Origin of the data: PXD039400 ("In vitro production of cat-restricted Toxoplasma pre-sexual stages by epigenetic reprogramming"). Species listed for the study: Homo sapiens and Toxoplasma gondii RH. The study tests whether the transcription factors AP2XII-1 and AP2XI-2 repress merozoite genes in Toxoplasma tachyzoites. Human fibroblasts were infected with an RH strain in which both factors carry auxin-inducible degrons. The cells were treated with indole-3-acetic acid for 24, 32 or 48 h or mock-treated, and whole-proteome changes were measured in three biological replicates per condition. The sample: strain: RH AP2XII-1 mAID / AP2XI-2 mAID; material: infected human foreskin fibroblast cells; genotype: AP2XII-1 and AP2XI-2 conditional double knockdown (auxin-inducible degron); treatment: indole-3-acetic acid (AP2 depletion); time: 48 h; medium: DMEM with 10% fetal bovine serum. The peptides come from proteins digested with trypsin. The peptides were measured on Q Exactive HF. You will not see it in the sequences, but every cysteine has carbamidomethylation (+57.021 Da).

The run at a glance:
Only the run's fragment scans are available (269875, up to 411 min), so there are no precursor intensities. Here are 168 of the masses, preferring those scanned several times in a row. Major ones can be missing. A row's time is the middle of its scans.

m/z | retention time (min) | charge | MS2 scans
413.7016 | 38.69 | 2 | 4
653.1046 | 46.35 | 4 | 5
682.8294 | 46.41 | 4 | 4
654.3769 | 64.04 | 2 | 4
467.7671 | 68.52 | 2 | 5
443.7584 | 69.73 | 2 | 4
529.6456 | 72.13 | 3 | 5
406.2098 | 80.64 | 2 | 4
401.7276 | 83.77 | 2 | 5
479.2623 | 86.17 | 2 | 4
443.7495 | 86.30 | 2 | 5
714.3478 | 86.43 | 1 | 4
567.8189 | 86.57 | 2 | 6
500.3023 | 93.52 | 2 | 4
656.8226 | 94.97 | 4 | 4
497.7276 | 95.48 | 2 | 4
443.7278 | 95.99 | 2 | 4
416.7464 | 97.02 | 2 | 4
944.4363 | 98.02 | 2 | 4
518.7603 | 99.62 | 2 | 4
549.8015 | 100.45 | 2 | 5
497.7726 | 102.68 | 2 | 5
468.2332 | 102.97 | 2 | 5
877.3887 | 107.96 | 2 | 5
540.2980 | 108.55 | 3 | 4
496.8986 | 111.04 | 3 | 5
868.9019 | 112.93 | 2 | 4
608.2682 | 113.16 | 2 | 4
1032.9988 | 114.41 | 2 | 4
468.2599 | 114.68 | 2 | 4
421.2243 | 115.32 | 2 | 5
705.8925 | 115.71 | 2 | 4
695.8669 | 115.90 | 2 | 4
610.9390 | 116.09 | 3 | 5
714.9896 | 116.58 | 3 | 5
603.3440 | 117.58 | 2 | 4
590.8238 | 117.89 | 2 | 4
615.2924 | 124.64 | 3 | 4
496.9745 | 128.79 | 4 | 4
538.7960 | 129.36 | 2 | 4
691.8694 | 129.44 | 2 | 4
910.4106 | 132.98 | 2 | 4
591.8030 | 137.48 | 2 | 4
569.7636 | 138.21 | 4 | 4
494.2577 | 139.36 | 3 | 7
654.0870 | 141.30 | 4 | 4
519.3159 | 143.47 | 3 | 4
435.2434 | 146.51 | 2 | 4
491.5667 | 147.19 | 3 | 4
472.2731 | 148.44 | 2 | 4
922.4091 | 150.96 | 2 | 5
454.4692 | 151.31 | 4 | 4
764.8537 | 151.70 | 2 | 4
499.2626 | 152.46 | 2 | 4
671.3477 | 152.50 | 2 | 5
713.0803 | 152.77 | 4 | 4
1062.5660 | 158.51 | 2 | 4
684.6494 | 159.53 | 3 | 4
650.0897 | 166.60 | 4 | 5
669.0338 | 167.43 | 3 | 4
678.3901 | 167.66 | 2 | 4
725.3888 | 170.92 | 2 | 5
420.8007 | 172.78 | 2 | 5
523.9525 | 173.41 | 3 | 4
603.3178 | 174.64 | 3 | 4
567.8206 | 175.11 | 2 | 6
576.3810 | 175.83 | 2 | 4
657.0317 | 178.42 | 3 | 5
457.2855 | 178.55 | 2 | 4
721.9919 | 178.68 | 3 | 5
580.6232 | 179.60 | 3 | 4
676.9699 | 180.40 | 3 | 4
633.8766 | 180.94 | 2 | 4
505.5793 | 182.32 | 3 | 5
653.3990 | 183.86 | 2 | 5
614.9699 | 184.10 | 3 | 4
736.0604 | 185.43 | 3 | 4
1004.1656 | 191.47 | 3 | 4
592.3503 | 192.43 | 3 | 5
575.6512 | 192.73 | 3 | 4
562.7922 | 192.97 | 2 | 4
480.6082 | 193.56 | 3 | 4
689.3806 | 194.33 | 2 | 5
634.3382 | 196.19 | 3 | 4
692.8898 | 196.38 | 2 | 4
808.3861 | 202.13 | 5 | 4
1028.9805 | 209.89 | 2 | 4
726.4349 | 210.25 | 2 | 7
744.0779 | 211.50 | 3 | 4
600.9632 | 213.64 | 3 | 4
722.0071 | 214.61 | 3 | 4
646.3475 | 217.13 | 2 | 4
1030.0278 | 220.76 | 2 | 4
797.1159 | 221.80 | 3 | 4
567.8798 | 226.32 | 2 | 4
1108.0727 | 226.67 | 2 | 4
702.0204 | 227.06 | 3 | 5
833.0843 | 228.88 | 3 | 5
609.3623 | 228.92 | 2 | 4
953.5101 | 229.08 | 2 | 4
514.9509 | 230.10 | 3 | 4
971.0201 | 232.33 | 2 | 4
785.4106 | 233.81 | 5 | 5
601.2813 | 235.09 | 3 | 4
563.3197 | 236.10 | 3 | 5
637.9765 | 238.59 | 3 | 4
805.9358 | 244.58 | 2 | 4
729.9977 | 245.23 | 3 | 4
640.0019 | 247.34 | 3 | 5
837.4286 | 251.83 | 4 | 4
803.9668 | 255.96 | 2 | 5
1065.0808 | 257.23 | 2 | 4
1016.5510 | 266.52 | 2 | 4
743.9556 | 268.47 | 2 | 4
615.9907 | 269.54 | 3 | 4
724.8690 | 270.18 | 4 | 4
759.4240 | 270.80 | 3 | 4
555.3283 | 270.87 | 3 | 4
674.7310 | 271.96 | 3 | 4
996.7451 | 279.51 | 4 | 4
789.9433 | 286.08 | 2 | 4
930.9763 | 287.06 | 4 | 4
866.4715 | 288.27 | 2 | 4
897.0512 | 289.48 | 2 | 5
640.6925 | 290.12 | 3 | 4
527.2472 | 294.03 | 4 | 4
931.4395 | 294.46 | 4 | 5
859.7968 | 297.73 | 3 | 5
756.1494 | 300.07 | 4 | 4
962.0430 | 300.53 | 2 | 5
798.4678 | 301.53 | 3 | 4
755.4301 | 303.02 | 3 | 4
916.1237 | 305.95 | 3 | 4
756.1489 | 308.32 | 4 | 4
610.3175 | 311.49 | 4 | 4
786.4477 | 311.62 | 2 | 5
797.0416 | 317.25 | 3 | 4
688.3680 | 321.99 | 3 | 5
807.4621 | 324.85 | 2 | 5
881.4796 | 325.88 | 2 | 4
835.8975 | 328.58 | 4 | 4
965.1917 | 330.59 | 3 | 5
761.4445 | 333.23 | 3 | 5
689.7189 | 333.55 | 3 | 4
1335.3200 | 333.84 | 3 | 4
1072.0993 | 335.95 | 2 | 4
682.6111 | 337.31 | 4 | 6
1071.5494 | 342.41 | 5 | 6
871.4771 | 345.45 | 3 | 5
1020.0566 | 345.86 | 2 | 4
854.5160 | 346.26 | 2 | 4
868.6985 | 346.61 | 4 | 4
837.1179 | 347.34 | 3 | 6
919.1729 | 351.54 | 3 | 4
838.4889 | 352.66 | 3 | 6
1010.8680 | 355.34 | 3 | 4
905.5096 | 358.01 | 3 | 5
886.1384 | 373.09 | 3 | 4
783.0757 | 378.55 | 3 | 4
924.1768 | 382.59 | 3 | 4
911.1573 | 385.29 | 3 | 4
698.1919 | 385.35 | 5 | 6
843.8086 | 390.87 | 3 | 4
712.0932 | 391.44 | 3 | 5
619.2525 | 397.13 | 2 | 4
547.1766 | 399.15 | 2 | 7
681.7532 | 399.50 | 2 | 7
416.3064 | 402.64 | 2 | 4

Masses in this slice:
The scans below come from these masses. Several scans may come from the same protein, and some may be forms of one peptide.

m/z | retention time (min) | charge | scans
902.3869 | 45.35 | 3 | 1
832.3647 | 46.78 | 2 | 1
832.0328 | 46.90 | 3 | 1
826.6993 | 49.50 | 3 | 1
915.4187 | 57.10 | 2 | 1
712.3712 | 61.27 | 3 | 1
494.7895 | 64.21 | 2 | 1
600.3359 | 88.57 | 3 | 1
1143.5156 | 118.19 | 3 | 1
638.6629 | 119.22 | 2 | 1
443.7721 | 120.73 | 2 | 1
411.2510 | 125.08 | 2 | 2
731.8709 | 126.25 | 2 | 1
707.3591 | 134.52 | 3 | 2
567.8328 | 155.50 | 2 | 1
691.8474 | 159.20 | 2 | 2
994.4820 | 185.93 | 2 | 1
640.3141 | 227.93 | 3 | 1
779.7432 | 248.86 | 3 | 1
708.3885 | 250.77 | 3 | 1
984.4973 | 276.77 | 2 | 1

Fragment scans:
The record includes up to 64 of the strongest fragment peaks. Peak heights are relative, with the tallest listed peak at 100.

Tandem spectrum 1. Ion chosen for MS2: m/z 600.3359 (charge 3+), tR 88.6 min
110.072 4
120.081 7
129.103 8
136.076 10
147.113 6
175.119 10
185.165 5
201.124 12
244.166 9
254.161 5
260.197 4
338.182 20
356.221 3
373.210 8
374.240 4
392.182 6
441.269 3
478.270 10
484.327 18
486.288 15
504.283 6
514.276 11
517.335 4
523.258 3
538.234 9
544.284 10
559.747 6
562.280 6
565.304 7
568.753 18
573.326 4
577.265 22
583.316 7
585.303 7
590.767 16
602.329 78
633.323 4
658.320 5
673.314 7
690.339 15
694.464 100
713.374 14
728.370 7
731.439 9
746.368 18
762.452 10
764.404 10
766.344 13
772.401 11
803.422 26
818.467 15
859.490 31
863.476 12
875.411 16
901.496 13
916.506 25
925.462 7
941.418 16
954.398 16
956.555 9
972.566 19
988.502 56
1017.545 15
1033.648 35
Interpretation: DLYMKDPNKPIVLPR 90%
Protein: Arsenite-resistance protein 2 (BN1205_014150, A0A125YPX7, Toxoplasma gondii)
Peaks accounted for:
m/z 694.464: y6
m/z 1033.648: y9
m/z 484.327: y4
m/z 766.344: b6
m/z 201.124: a2
m/z 764.404: b13++
m/z 175.119: y1
m/z 136.076: Imm-Y
m/z 538.234: int YMKD
m/z 392.182: b3
m/z 254.161: y2-H2O
m/z 517.335: y9++

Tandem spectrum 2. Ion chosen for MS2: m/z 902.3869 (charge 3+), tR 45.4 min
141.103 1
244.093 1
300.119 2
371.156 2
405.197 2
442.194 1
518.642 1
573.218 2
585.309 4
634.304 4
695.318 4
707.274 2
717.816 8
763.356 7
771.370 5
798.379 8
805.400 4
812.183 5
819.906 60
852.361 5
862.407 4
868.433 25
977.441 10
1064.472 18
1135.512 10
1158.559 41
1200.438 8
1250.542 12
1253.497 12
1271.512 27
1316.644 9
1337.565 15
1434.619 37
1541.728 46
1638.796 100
Interpretation: NESSPEHASSSSAPSDASDVETQEEK 90%
Protein: Uncharacterized protein (BN1205_039440, A0A125YZA7, Toxoplasma gondii)
Peaks accounted for:
m/z 1434.619: y13
m/z 1271.512: b13
m/z 1064.472: y9
m/z 1337.565: y12
m/z 1250.542: y11
m/z 1253.497: b13-H2O
m/z 1135.512: y10
m/z 977.441: y8
m/z 717.816: y13++
m/z 763.356: y6
m/z 862.407: y7
m/z 634.304: y5
m/z 300.119: int PSD
m/z 573.218: int PSDASD
m/z 371.156: int APSD
m/z 405.197: y3
m/z 244.093: b2

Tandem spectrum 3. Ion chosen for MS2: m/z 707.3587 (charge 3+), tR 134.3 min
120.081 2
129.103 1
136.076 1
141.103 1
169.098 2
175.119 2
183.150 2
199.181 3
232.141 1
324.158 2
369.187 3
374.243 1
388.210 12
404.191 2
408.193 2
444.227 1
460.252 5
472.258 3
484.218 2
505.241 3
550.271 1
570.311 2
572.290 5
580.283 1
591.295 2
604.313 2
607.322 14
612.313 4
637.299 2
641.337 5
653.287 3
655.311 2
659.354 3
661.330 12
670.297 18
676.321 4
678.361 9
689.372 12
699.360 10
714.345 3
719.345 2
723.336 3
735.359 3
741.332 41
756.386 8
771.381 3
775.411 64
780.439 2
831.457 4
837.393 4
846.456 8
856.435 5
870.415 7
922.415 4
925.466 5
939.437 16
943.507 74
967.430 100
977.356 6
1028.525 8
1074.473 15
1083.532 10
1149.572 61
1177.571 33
Interpretation: RPDWDAPEPIPAPAFGAQGK 99%
Protein: Arsenite-resistance protein 2 (BN1205_014150, A0A125YPX7, Toxoplasma gondii)
Peaks accounted for:
m/z 967.430: b8
m/z 943.507: y10
m/z 775.411: y8
m/z 1149.572: a10
m/z 741.332: b6
m/z 1177.571: b10
m/z 670.297: b5
m/z 939.437: a8
m/z 607.322: y6
m/z 388.210: y8++
m/z 661.330: y7-NH3
m/z 678.361: y7
m/z 846.456: y9
m/z 460.252: y5
m/z 369.187: b3
m/z 472.258: y10++
m/z 324.158: int PEP
m/z 484.218: b8++
m/z 169.098: int AP
m/z 404.191: int FGAQ
m/z 120.081: Imm-F
m/z 141.103: int AP-CO
m/z 580.283: b10-H2O++
m/z 129.103: y1-H2O
m/z 444.227: int PAFGA

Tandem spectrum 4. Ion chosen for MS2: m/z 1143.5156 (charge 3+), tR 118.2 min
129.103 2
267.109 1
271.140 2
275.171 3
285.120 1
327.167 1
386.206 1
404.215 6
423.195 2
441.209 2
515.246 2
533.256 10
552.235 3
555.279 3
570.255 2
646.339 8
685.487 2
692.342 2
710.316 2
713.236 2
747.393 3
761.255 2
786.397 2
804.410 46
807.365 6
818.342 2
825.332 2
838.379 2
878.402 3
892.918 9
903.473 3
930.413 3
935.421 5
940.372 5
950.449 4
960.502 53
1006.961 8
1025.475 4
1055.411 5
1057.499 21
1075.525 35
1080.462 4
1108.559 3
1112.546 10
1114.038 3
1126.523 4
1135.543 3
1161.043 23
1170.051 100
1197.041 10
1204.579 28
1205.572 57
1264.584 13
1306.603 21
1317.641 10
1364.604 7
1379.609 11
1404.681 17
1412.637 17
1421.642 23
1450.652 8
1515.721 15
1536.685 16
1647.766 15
Interpretation: GVNSTENDSDAPQTLDHDQSLEDGVGTLEEAGK 99%
Protein: Arsenite-resistance protein 2 (BN1205_014150, A0A125YPX7, Toxoplasma gondii)
Peaks accounted for:
m/z 1170.051: y22++
m/z 1205.572: y23++
m/z 960.502: y10
m/z 804.410: y8
m/z 1075.525: y11
m/z 1204.579: y12
m/z 1161.043: y22-H2O++
m/z 1057.499: y20++
m/z 1306.603: y25++
m/z 1412.637: y27-NH3++
m/z 1404.681: y14
m/z 1515.721: y15-NH3
m/z 1647.766: y16
m/z 533.256: y5
m/z 1317.641: y13
m/z 892.918: y17++
m/z 646.339: y6
m/z 404.215: y4
m/z 940.372: b18-NH3++
m/z 903.473: y9
m/z 275.171: y3
m/z 555.279: int PQTLD
m/z 747.393: y7
m/z 271.140: b3
m/z 129.103: a2
m/z 441.209: b5-H2O
m/z 570.255: b6-H2O
m/z 786.397: y8-H2O
m/z 515.246: y5-H2O
m/z 386.206: y4-H2O
m/z 327.167: int PQT

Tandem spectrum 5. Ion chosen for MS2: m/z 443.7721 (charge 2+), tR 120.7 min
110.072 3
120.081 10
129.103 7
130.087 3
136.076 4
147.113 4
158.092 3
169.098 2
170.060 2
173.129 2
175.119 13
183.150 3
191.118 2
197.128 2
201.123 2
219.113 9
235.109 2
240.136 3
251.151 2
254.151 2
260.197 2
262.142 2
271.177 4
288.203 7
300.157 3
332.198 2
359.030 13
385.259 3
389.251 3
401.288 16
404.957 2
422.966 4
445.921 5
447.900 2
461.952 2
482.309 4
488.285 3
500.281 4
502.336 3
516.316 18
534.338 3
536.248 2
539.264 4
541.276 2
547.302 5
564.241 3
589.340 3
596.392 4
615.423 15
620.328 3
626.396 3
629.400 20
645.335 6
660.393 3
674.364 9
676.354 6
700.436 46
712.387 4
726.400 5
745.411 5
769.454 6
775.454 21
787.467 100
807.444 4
Interpretation: VSALDLIR 99%
Protein: ABC1 family beta-lactamase, putative (BN1205_005390, B9QDN3, Toxoplasma gondii)
Peaks accounted for:
m/z 787.467: y7
m/z 700.436: y6
m/z 629.400: y5
m/z 516.316: y4
m/z 401.288: y3
m/z 175.119: y1
m/z 288.203: y2
m/z 769.454: y7-H2O
m/z 271.177: y2-NH3
m/z 240.136: b3-H2O
m/z 158.092: y1-NH3
m/z 300.157: int ALD
m/z 169.098: b2-H2O

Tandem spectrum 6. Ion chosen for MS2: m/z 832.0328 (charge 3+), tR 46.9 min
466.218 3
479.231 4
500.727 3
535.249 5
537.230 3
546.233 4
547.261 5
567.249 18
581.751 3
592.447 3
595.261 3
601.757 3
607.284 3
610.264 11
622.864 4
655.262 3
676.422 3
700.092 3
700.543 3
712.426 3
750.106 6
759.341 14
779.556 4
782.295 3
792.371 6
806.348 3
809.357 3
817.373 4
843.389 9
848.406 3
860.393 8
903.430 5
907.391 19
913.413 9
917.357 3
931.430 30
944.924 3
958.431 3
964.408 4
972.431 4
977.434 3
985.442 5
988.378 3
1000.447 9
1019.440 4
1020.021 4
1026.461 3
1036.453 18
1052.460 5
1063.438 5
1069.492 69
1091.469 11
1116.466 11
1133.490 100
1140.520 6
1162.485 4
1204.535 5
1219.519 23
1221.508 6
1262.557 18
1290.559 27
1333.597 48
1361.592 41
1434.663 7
Interpretation: FRDQPDTACAGAAPEDNAQM(+15.99)ANK 99%
Protein: Cytidine and deoxycytidylate deaminase zinc-binding region domain-containing protein (TGRH88_031350, A0A7J6KA35, Toxoplasma gondii)
Peaks accounted for:
m/z 1133.490: y10
m/z 1069.492: y10-CH4SO
m/z 1333.597: a13
m/z 1361.592: b13
m/z 931.430: b8
m/z 1290.559: b12
m/z 1219.519: b11
m/z 907.391: y8
m/z 567.249: y10++
m/z 1036.453: y9
m/z 1262.557: a12
m/z 759.341: b6
m/z 610.264: b11++
m/z 1091.469: b9
m/z 1116.466: y10-NH3
m/z 913.413: b8-H2O
m/z 860.393: b7
m/z 792.371: y7
m/z 1204.535: y11
m/z 535.249: y10-CH4SO++
m/z 903.430: a8
m/z 547.261: b4
m/z 546.233: b9++
m/z 1162.485: b10
m/z 479.231: y4
m/z 917.357: y18-NH3++
m/z 581.751: b10++
m/z 466.218: b8++
m/z 607.284: y5
m/z 601.757: b11-NH3++
m/z 537.230: b9-H2O++

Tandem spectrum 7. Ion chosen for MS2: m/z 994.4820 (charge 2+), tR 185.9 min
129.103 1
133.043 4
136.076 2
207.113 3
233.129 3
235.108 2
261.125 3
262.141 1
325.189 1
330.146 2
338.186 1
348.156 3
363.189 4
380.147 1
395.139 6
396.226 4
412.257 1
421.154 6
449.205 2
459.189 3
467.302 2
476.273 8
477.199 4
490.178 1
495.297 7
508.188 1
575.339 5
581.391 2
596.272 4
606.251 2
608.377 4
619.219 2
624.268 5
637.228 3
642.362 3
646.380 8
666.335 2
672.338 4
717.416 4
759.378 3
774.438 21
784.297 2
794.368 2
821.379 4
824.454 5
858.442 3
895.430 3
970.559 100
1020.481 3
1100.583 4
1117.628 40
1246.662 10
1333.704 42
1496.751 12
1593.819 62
Interpretation: AYCPYSEFPVGAAVLTDK 99%
Protein: Cytidine and deoxycytidylate deaminase zinc-binding region domain-containing protein (TGRH88_031350, A0A7J6KA35, Toxoplasma gondii)
Peaks accounted for:
m/z 970.559: y10
m/z 1593.819: y15
m/z 1333.704: y13
m/z 1117.628: y11
m/z 774.438: y8
m/z 1246.662: y12
m/z 646.380: y6
m/z 476.273: y4
m/z 495.297: int PVGAAV
m/z 421.154: int YCP
m/z 395.139: b3
m/z 624.268: int PYSEF
m/z 575.339: y5
m/z 477.199: int PYSE
m/z 363.189: y3
m/z 133.043: Imm-C(cam)
m/z 396.226: int PVGAA
m/z 717.416: y7
m/z 348.156: int PYS
m/z 233.129: int PY-CO
m/z 261.125: int PY
m/z 207.113: a2
m/z 136.076: Imm-Y
m/z 235.108: b2
m/z 330.146: int PYS-H2O
m/z 325.189: int PVGA
m/z 262.141: y2
m/z 508.188: int CPYS
m/z 380.147: int YSE
m/z 129.103: y1-H2O

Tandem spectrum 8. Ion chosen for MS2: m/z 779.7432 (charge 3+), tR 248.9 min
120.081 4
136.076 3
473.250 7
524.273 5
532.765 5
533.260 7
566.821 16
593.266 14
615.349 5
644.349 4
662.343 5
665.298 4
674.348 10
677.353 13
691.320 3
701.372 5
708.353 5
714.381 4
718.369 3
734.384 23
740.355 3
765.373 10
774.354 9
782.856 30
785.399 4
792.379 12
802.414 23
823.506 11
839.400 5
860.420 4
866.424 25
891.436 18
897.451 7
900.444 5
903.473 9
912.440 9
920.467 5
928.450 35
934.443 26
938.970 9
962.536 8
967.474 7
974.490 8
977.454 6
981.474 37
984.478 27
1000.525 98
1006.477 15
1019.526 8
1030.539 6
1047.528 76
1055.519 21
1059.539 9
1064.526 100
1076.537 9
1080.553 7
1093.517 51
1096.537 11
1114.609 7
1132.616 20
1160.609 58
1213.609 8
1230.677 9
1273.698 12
Interpretation: TEHPQPPFLLLPTTGCLM(+15.99)IR 90%
Protein: Arsenite-resistance protein 2 (BN1205_014150, A0A125YPX7, Toxoplasma gondii)
Peaks accounted for:
m/z 1064.526: y9
m/z 1000.525: y9-CH4SO
m/z 1047.528: b9
m/z 1160.609: b10
m/z 934.443: b8
m/z 866.424: y7
m/z 1132.616: a10
m/z 593.266: b5
m/z 1273.698: b11
m/z 765.373: y6
m/z 903.473: y8-CH4SO
m/z 1019.526: a9
m/z 967.474: y8
m/z 532.765: y9++
m/z 524.273: b9++
m/z 708.353: y5
m/z 120.081: Imm-F
m/z 691.320: y5-NH3

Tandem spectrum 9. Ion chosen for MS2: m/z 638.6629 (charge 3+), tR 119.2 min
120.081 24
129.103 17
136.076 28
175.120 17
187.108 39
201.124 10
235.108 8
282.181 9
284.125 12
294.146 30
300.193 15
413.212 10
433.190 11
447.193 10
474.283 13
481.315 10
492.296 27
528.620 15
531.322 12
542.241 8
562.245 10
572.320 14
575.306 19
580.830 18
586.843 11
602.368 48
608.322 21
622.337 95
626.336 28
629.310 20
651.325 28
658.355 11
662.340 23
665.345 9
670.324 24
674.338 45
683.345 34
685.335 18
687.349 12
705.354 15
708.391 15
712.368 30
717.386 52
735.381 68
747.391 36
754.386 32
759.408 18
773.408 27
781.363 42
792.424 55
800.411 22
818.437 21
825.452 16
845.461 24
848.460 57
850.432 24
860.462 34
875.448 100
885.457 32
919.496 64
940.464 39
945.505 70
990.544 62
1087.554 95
Interpretation: DVDPAISKFDIHDELAK with an M+1 precursor 99%
Protein: Arsenite-resistance protein 2 (BN1205_014150, A0A125YPX7, Toxoplasma gondii)
Peaks accounted for:
m/z 1087.554: y9
m/z 735.381: y13-NH3++
m/z 792.424: y14++
m/z 187.108: a2
m/z 940.464: y8
m/z 712.368: y6
m/z 120.081: Imm-F
m/z 608.322: y10++
m/z 575.306: y5
m/z 129.103: y1-H2O
m/z 825.452: y7
m/z 708.391: y12++
m/z 528.620: y14+++
m/z 284.125: int DPA
m/z 201.124: y2-NH3
m/z 282.181: int PAI

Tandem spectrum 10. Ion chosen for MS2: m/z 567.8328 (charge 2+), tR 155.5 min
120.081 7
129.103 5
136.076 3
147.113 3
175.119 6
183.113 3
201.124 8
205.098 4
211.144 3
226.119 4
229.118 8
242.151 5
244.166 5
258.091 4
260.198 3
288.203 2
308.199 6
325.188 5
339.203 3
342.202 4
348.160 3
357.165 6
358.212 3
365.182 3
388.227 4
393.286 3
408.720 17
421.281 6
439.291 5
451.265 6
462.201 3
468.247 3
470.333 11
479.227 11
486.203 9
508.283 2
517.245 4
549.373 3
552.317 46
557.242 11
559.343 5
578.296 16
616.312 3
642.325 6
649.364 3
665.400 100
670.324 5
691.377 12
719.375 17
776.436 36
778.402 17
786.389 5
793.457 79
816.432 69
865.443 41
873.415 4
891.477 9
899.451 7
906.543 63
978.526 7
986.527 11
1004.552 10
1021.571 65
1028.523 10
Interpretation: LDLQITYLR 99%
Protein: Arsenite-resistance protein 2 (BN1205_014150, A0A125YPX7, Toxoplasma gondii)
Peaks accounted for:
m/z 665.400: y5
m/z 793.457: y6
m/z 1021.571: y8
m/z 906.543: y7
m/z 552.317: y4
m/z 776.436: y6-NH3
m/z 1004.552: y8-NH3
m/z 229.118: b2
m/z 201.124: a2
m/z 175.119: y1
m/z 451.265: y3
m/z 242.151: int LQ
m/z 388.227: y6-H2O++
m/z 342.202: b3
m/z 136.076: Imm-Y
m/z 288.203: y2

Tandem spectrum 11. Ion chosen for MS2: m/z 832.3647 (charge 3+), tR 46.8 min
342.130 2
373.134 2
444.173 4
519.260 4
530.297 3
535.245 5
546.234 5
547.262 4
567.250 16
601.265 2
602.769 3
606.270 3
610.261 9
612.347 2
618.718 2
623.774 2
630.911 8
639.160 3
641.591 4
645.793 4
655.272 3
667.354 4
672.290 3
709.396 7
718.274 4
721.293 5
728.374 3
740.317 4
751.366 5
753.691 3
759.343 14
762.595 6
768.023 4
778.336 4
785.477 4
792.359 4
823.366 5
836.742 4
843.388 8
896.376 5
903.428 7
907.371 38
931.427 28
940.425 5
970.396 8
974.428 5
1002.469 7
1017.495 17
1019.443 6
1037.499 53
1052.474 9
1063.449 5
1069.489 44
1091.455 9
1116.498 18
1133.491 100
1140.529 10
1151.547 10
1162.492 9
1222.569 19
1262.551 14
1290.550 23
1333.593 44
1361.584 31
Interpretation: FRDQPDTACAGAAPEDNAQM(+15.99)ANK with an M+1 precursor 90%
Protein: Cytidine and deoxycytidylate deaminase zinc-binding region domain-containing protein (TGRH88_031350, A0A7J6KA35, Toxoplasma gondii)
Peaks accounted for:
m/z 1133.491: y10
m/z 1069.489: y10-CH4SO
m/z 1333.593: a13
m/z 1361.584: b13
m/z 931.427: b8
m/z 1290.550: b12
m/z 567.250: y10++
m/z 1262.551: a12
m/z 759.343: b6
m/z 1140.529: y11-CH4SO
m/z 1162.492: b10
m/z 1091.455: b9
m/z 610.261: b11++
m/z 903.428: a8
m/z 535.245: y10-CH4SO++
m/z 546.234: b9++
m/z 792.359: y7
m/z 547.262: b4
m/z 602.769: y11++
m/z 655.272: int PEDNAQ
m/z 728.374: y7-CH4SO
m/z 672.290: b13-H2O++
m/z 601.265: b11-H2O++
m/z 342.130: int PED

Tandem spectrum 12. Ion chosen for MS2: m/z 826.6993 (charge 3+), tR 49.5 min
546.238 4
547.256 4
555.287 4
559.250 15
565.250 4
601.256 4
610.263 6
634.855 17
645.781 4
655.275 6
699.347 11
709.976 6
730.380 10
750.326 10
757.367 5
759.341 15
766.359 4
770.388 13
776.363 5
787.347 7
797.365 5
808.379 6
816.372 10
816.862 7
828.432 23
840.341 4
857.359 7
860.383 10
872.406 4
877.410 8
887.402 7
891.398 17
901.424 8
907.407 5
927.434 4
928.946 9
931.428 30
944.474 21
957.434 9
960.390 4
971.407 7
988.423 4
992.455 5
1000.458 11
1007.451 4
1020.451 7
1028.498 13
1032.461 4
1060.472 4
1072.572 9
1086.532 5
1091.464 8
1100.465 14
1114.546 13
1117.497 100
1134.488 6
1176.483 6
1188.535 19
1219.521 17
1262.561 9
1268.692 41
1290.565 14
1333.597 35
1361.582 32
Compared with scan 6, this peptide measures about 16.00 Da lighter. The peaks in common include that scan's b7, b8, b9, b9++, b11, b11++, b12 and b13. Shifted by that mass, divided by the ion's charge: scan 6's y7 to 776.363, y8 to 891.398, y9 to 1020.451, y10 to 1117.497, y10++ to 559.250.
Interpretation: FRDQPDTACAGAAPEDNAQMANK 99%
Protein: Cytidine and deoxycytidylate deaminase zinc-binding region domain-containing protein (TGRH88_031350, A0A7J6KA35, Toxoplasma gondii)
Peaks accounted for:
m/z 1117.497: y10
m/z 1333.597: a13
m/z 1361.582: b13
m/z 931.428: b8
m/z 1188.535: y11
m/z 1219.521: b11
m/z 891.398: y8
m/z 759.341: b6
m/z 559.250: y10++
m/z 1100.465: y10-NH3
m/z 1290.565: b12
m/z 860.383: b7
m/z 1262.561: a12
m/z 1091.464: b9
m/z 1020.451: y9
m/z 610.263: b11++
m/z 776.363: y7
m/z 601.256: b11-H2O++
m/z 645.781: b12++
m/z 547.256: b4
m/z 546.238: b9++

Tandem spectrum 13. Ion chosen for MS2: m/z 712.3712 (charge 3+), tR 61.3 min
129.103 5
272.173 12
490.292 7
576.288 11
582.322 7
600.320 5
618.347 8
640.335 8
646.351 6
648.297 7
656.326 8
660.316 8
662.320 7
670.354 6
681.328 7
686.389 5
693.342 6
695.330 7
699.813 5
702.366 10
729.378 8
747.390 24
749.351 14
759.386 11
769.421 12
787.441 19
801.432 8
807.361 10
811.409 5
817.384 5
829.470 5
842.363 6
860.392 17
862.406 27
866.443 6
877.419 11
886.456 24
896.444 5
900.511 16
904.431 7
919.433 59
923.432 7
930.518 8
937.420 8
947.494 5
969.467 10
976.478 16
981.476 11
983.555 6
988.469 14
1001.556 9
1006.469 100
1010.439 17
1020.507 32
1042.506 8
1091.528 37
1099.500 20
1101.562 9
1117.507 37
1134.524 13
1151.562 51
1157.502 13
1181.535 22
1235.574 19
Interpretation: VTKPM(+15.99)ITITQSGDEQETLK 99%
Protein: Arsenite-resistance protein 2 (BN1205_014150, A0A125YPX7, Toxoplasma gondii)
Peaks accounted for:
m/z 1006.469: y9
m/z 919.433: y8
m/z 1117.507: y10-NH3
m/z 862.406: y7
m/z 747.390: y6
m/z 787.441: b7
m/z 1235.574: y11
m/z 900.511: b8
m/z 988.469: y9-H2O
m/z 1134.524: y10
m/z 769.421: b7-H2O
m/z 759.386: b14++
m/z 1001.556: b9
m/z 729.378: y6-H2O
m/z 618.347: y5
m/z 490.292: y4
m/z 983.555: b9-H2O
m/z 686.389: b6
m/z 129.103: y1-H2O
m/z 600.320: b11-NH3++

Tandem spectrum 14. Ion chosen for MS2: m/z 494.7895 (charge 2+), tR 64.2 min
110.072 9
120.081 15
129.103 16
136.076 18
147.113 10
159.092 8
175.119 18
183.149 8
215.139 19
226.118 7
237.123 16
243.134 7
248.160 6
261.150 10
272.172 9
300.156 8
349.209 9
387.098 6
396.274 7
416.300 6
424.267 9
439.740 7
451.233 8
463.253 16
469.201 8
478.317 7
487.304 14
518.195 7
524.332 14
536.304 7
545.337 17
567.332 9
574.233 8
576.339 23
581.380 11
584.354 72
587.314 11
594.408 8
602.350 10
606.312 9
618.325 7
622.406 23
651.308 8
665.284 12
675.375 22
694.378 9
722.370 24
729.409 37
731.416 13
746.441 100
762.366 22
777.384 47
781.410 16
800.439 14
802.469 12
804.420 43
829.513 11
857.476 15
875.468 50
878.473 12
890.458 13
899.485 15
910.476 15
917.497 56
Interpretation: LEGLLNTTK 99%
Protein: Arsenite-resistance protein 2 (BN1205_014150, A0A125YPX7, Toxoplasma gondii)
Peaks accounted for:
m/z 746.441: y7
m/z 729.409: y7-NH3
m/z 576.339: y5
m/z 215.139: a2
m/z 463.253: y4
m/z 129.103: y1-H2O
m/z 857.476: y8-H2O
m/z 147.113: y1
m/z 349.209: y3
m/z 300.156: b3
m/z 243.134: b2
m/z 248.160: y2

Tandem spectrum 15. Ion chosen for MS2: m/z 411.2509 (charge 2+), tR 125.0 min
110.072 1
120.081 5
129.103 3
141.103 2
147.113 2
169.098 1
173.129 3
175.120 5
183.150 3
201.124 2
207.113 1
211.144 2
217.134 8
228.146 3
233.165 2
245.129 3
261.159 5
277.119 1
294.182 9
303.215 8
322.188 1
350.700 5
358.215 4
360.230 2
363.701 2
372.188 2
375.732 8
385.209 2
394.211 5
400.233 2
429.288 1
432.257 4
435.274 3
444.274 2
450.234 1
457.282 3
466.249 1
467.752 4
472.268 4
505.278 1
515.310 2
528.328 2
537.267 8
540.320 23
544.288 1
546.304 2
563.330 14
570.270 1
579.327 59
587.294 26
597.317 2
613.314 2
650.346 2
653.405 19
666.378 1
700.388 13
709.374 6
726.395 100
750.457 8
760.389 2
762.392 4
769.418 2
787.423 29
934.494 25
Interpretation: APIFVFK 99%
Protein: Arsenite-resistance protein 2 (BN1205_014150, A0A125YPX7, Toxoplasma gondii)
Peaks accounted for:
m/z 540.320: y4
m/z 653.405: y5
m/z 294.182: y2
m/z 750.457: y6
m/z 375.732: y6++
m/z 120.081: Imm-F
m/z 129.103: y1-H2O
m/z 141.103: a2
m/z 147.113: y1
m/z 169.098: b2

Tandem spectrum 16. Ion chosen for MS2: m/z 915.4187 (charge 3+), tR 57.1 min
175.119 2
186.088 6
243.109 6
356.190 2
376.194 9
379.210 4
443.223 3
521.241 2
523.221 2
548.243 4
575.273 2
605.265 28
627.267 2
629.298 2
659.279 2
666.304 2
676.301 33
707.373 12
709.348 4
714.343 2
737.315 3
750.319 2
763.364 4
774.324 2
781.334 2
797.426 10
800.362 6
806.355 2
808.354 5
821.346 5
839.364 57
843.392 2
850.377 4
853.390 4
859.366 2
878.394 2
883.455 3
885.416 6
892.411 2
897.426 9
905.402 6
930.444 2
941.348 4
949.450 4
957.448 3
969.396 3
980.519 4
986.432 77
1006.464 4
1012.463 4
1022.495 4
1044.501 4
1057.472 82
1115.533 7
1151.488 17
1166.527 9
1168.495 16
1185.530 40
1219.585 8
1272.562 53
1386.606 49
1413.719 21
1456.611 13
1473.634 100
Interpretation: HFGGRGM(+15.99)RNAGLSN(+0.98)SQAFYAGGDNSR 45% or HFGGRGM(+15.99)RN(+0.98)AGLSNSQAFYAGGDNSR 35% or HFGGRGM(+15.99)RNAGLSNSQAFYAGGDNSR with an M+1 precursor 5%
Protein: Arsenite-resistance protein 2 (BN1205_014150, A0A125YPX7, Toxoplasma gondii)
Peaks accounted for under the best match:
m/z 1057.472: y10
m/z 986.432: y9
m/z 839.364: y8
m/z 1272.562: y12
m/z 1185.530: y11
m/z 676.301: y7
m/z 605.265: y6
m/z 1168.495: y11-NH3
m/z 1456.611: y14-H2O
m/z 897.426: b8-H2O
m/z 376.194: y3
m/z 186.088: int NA
m/z 243.109: int NAG
m/z 548.243: y5
m/z 1012.463: b9-NH3
m/z 175.119: y1
m/z 659.279: y7-NH3

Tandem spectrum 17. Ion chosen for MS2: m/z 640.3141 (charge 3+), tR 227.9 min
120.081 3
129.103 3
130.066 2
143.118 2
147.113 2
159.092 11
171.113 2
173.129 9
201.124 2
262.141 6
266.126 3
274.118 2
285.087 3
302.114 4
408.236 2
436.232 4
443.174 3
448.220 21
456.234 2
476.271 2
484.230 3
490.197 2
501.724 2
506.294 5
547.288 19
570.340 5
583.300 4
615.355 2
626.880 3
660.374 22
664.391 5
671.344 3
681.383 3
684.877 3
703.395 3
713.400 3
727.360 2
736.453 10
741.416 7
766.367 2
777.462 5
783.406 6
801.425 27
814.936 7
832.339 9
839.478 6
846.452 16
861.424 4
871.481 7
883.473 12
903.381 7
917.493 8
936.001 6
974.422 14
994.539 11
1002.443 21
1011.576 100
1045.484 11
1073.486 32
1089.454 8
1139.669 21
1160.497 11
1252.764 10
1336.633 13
Interpretation: no confident match

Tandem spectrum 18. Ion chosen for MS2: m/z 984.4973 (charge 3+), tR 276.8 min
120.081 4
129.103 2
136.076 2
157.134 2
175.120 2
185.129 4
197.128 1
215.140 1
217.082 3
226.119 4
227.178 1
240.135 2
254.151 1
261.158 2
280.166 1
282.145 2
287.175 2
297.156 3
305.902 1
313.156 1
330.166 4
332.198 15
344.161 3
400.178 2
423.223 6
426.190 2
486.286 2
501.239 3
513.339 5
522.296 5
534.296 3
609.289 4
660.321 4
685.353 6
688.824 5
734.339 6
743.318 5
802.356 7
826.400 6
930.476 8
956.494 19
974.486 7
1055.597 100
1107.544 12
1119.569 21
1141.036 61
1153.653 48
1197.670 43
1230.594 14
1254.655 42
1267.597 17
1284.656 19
Interpretation: none found

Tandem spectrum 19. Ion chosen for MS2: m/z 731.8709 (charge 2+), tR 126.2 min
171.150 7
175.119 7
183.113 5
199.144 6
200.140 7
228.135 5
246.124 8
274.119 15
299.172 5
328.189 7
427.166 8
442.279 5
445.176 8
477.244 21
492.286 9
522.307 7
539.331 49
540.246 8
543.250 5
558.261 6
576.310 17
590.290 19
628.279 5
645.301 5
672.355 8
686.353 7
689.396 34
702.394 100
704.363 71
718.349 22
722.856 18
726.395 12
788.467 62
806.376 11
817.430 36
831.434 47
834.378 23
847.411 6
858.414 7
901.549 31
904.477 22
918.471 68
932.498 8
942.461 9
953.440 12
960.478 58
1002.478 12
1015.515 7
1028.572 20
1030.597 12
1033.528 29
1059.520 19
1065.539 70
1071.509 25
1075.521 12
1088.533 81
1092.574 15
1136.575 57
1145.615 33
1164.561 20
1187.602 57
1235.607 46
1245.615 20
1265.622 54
Interpretation: QVAMESIPDMTIK 99%
Protein: Arsenite-resistance protein 2 (BN1205_014150, A0A125YPX7, Toxoplasma gondii)
Peaks accounted for:
m/z 704.363: y6
m/z 1235.607: y11
m/z 1033.528: y9
m/z 904.477: y8
m/z 1164.561: y10
m/z 590.290: y5-NH3
m/z 722.856: precursor-H2O++
m/z 953.440: b9-H2O
m/z 492.286: y4
m/z 1015.515: y9-H2O
m/z 200.140: a2
m/z 686.353: y6-H2O
m/z 628.279: b6-H2O
m/z 228.135: b2
m/z 299.172: b3
Likely interfering peptide: SWVQELQSVNDR (2+, m/z 730.86): y1 175.119, b2 274.119, y6 718.349, y7 831.434, y8 960.478, y9 1088.533, y10 1187.602

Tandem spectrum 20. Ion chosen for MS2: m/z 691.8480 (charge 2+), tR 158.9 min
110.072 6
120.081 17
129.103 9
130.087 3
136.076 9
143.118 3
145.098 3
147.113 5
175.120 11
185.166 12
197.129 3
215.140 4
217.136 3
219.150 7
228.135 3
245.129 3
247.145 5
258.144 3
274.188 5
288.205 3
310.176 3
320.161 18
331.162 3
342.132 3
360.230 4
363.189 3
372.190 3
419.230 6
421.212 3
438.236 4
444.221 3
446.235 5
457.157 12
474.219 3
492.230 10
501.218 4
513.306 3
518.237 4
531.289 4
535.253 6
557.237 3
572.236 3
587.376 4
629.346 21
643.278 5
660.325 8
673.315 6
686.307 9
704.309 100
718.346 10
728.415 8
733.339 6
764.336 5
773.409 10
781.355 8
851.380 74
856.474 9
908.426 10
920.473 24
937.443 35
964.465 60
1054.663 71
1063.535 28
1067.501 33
Interpretation: TAFVLFPDEDTK 99%
Protein: Arsenite-resistance protein 2 (BN1205_014150, A0A125YPX7, Toxoplasma gondii)
Peaks accounted for:
m/z 704.309: y6
m/z 851.380: y7
m/z 964.465: y8
m/z 1063.535: y9
m/z 320.161: b3
m/z 120.081: Imm-F
m/z 457.157: int PDED
m/z 492.230: y4
m/z 129.103: y1-H2O
m/z 686.307: y6-H2O
m/z 219.150: int FV-CO
m/z 419.230: b4
m/z 247.145: int FV
m/z 147.113: y1
m/z 360.230: int FVL
m/z 217.136: int FP-CO
m/z 342.132: int PDE
m/z 363.189: y3
m/z 130.087: y1-NH3
m/z 245.129: int FP
m/z 474.219: y4-H2O
m/z 145.098: a2

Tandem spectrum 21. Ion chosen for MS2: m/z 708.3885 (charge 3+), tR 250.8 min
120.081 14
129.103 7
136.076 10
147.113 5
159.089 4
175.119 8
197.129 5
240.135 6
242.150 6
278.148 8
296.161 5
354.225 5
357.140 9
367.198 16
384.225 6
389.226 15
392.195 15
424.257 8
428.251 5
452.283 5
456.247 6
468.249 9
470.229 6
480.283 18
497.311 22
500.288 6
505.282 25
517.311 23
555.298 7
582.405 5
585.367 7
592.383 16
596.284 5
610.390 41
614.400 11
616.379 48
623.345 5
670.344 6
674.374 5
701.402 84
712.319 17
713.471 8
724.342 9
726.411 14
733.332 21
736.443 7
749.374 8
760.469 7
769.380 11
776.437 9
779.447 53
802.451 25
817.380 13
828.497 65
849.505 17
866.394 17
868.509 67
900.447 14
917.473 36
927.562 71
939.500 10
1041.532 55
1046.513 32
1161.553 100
Interpretation: QLAALLPAAIDEDTPVINMK 99%
Protein: Arsenite-resistance protein 2 (BN1205_014150, A0A125YPX7, Toxoplasma gondii)
Peaks accounted for:
m/z 1161.553: y10
m/z 701.402: y6
m/z 610.390: b6
m/z 917.473: y8
m/z 1046.513: y9
m/z 802.451: y7
m/z 505.282: y4
m/z 497.311: b5
m/z 480.283: b5-NH3
m/z 849.505: b9
m/z 592.383: b6-H2O
m/z 367.198: b4-NH3
m/z 392.195: y3
m/z 900.447: y8-NH3
m/z 468.249: int PAAID
m/z 278.148: y2
m/z 424.257: int PVIN
m/z 129.103: y1-H2O
m/z 760.469: b8-H2O
m/z 555.298: int PVINM
m/z 240.135: int PAA
m/z 384.225: b4
m/z 242.150: b2
m/z 296.161: b3-NH3
m/z 147.113: y1
m/z 197.129: int PV

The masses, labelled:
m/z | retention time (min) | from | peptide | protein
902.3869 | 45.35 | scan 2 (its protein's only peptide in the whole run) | NESSPEHASSSSAPSDASDVETQEEK | Uncharacterized protein (A0A125YZA7) (rests on one peptide)
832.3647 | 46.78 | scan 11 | FRDQPDTACAGAAPEDNAQM(+15.99)ANK with an M+1 precursor | Cytidine and deoxycytidylate deaminase zinc-binding region domain-containing protein (A0A7J6KA35)
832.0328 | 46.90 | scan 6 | FRDQPDTACAGAAPEDNAQM(+15.99)ANK | Cytidine and deoxycytidylate deaminase zinc-binding region domain-containing protein (A0A7J6KA35)
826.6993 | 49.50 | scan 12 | FRDQPDTACAGAAPEDNAQMANK | Cytidine and deoxycytidylate deaminase zinc-binding region domain-containing protein (A0A7J6KA35)
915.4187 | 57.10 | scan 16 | HFGGRGM(+15.99)RNAGLSN(+0.98)SQAFYAGGDNSR (uncertain) | Arsenite-resistance protein 2 (A0A125YPX7)
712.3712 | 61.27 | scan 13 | VTKPM(+15.99)ITITQSGDEQETLK | Arsenite-resistance protein 2 (A0A125YPX7)
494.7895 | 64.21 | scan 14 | LEGLLNTTK | Arsenite-resistance protein 2 (A0A125YPX7)
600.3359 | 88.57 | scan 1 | DLYMKDPNKPIVLPR | Arsenite-resistance protein 2 (A0A125YPX7)
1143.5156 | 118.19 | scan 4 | GVNSTENDSDAPQTLDHDQSLEDGVGTLEEAGK | Arsenite-resistance protein 2 (A0A125YPX7)
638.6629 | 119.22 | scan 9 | DVDPAISKFDIHDELAK with an M+1 precursor | Arsenite-resistance protein 2 (A0A125YPX7)
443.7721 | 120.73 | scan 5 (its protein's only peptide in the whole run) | VSALDLIR | ABC1 family beta-lactamase, putative (B9QDN3) (rests on one peptide)
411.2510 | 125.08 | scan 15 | APIFVFK | Arsenite-resistance protein 2 (A0A125YPX7)
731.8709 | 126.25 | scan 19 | QVAMESIPDMTIK | Arsenite-resistance protein 2 (A0A125YPX7)
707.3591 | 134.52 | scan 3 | RPDWDAPEPIPAPAFGAQGK | Arsenite-resistance protein 2 (A0A125YPX7)
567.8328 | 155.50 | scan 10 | LDLQITYLR | Arsenite-resistance protein 2 (A0A125YPX7)
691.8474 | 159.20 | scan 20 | TAFVLFPDEDTK | Arsenite-resistance protein 2 (A0A125YPX7)
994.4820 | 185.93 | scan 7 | AYCPYSEFPVGAAVLTDK | Cytidine and deoxycytidylate deaminase zinc-binding region domain-containing protein (A0A7J6KA35)
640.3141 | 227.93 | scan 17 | unlabelled | -
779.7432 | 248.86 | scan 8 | TEHPQPPFLLLPTTGCLM(+15.99)IR | Arsenite-resistance protein 2 (A0A125YPX7)
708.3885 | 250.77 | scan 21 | QLAALLPAAIDEDTPVINMK | Arsenite-resistance protein 2 (A0A125YPX7)
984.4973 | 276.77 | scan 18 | unlabelled | -

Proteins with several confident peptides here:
- Scans 1, 3, 4, 8, 9, 10, 13, 14, 15, 16, 19, 20 and 21: 13 peptides of Arsenite-resistance protein 2 (BN1205_014150, A0A125YPX7, Toxoplasma gondii). These scans cover residues 37-62, 253-289, 308-351, 424-432, 512-544, 565-593, 621-627, 651-665 and 779-798 of its 811 residues.
- Scans 6, 7, 11 and 12: 2 peptides of Cytidine and deoxycytidylate deaminase zinc-binding region domain-containing protein (TGRH88_031350, A0A7J6KA35, Toxoplasma gondii). These scans cover residues 183-205 and 291-308 of its 445 residues.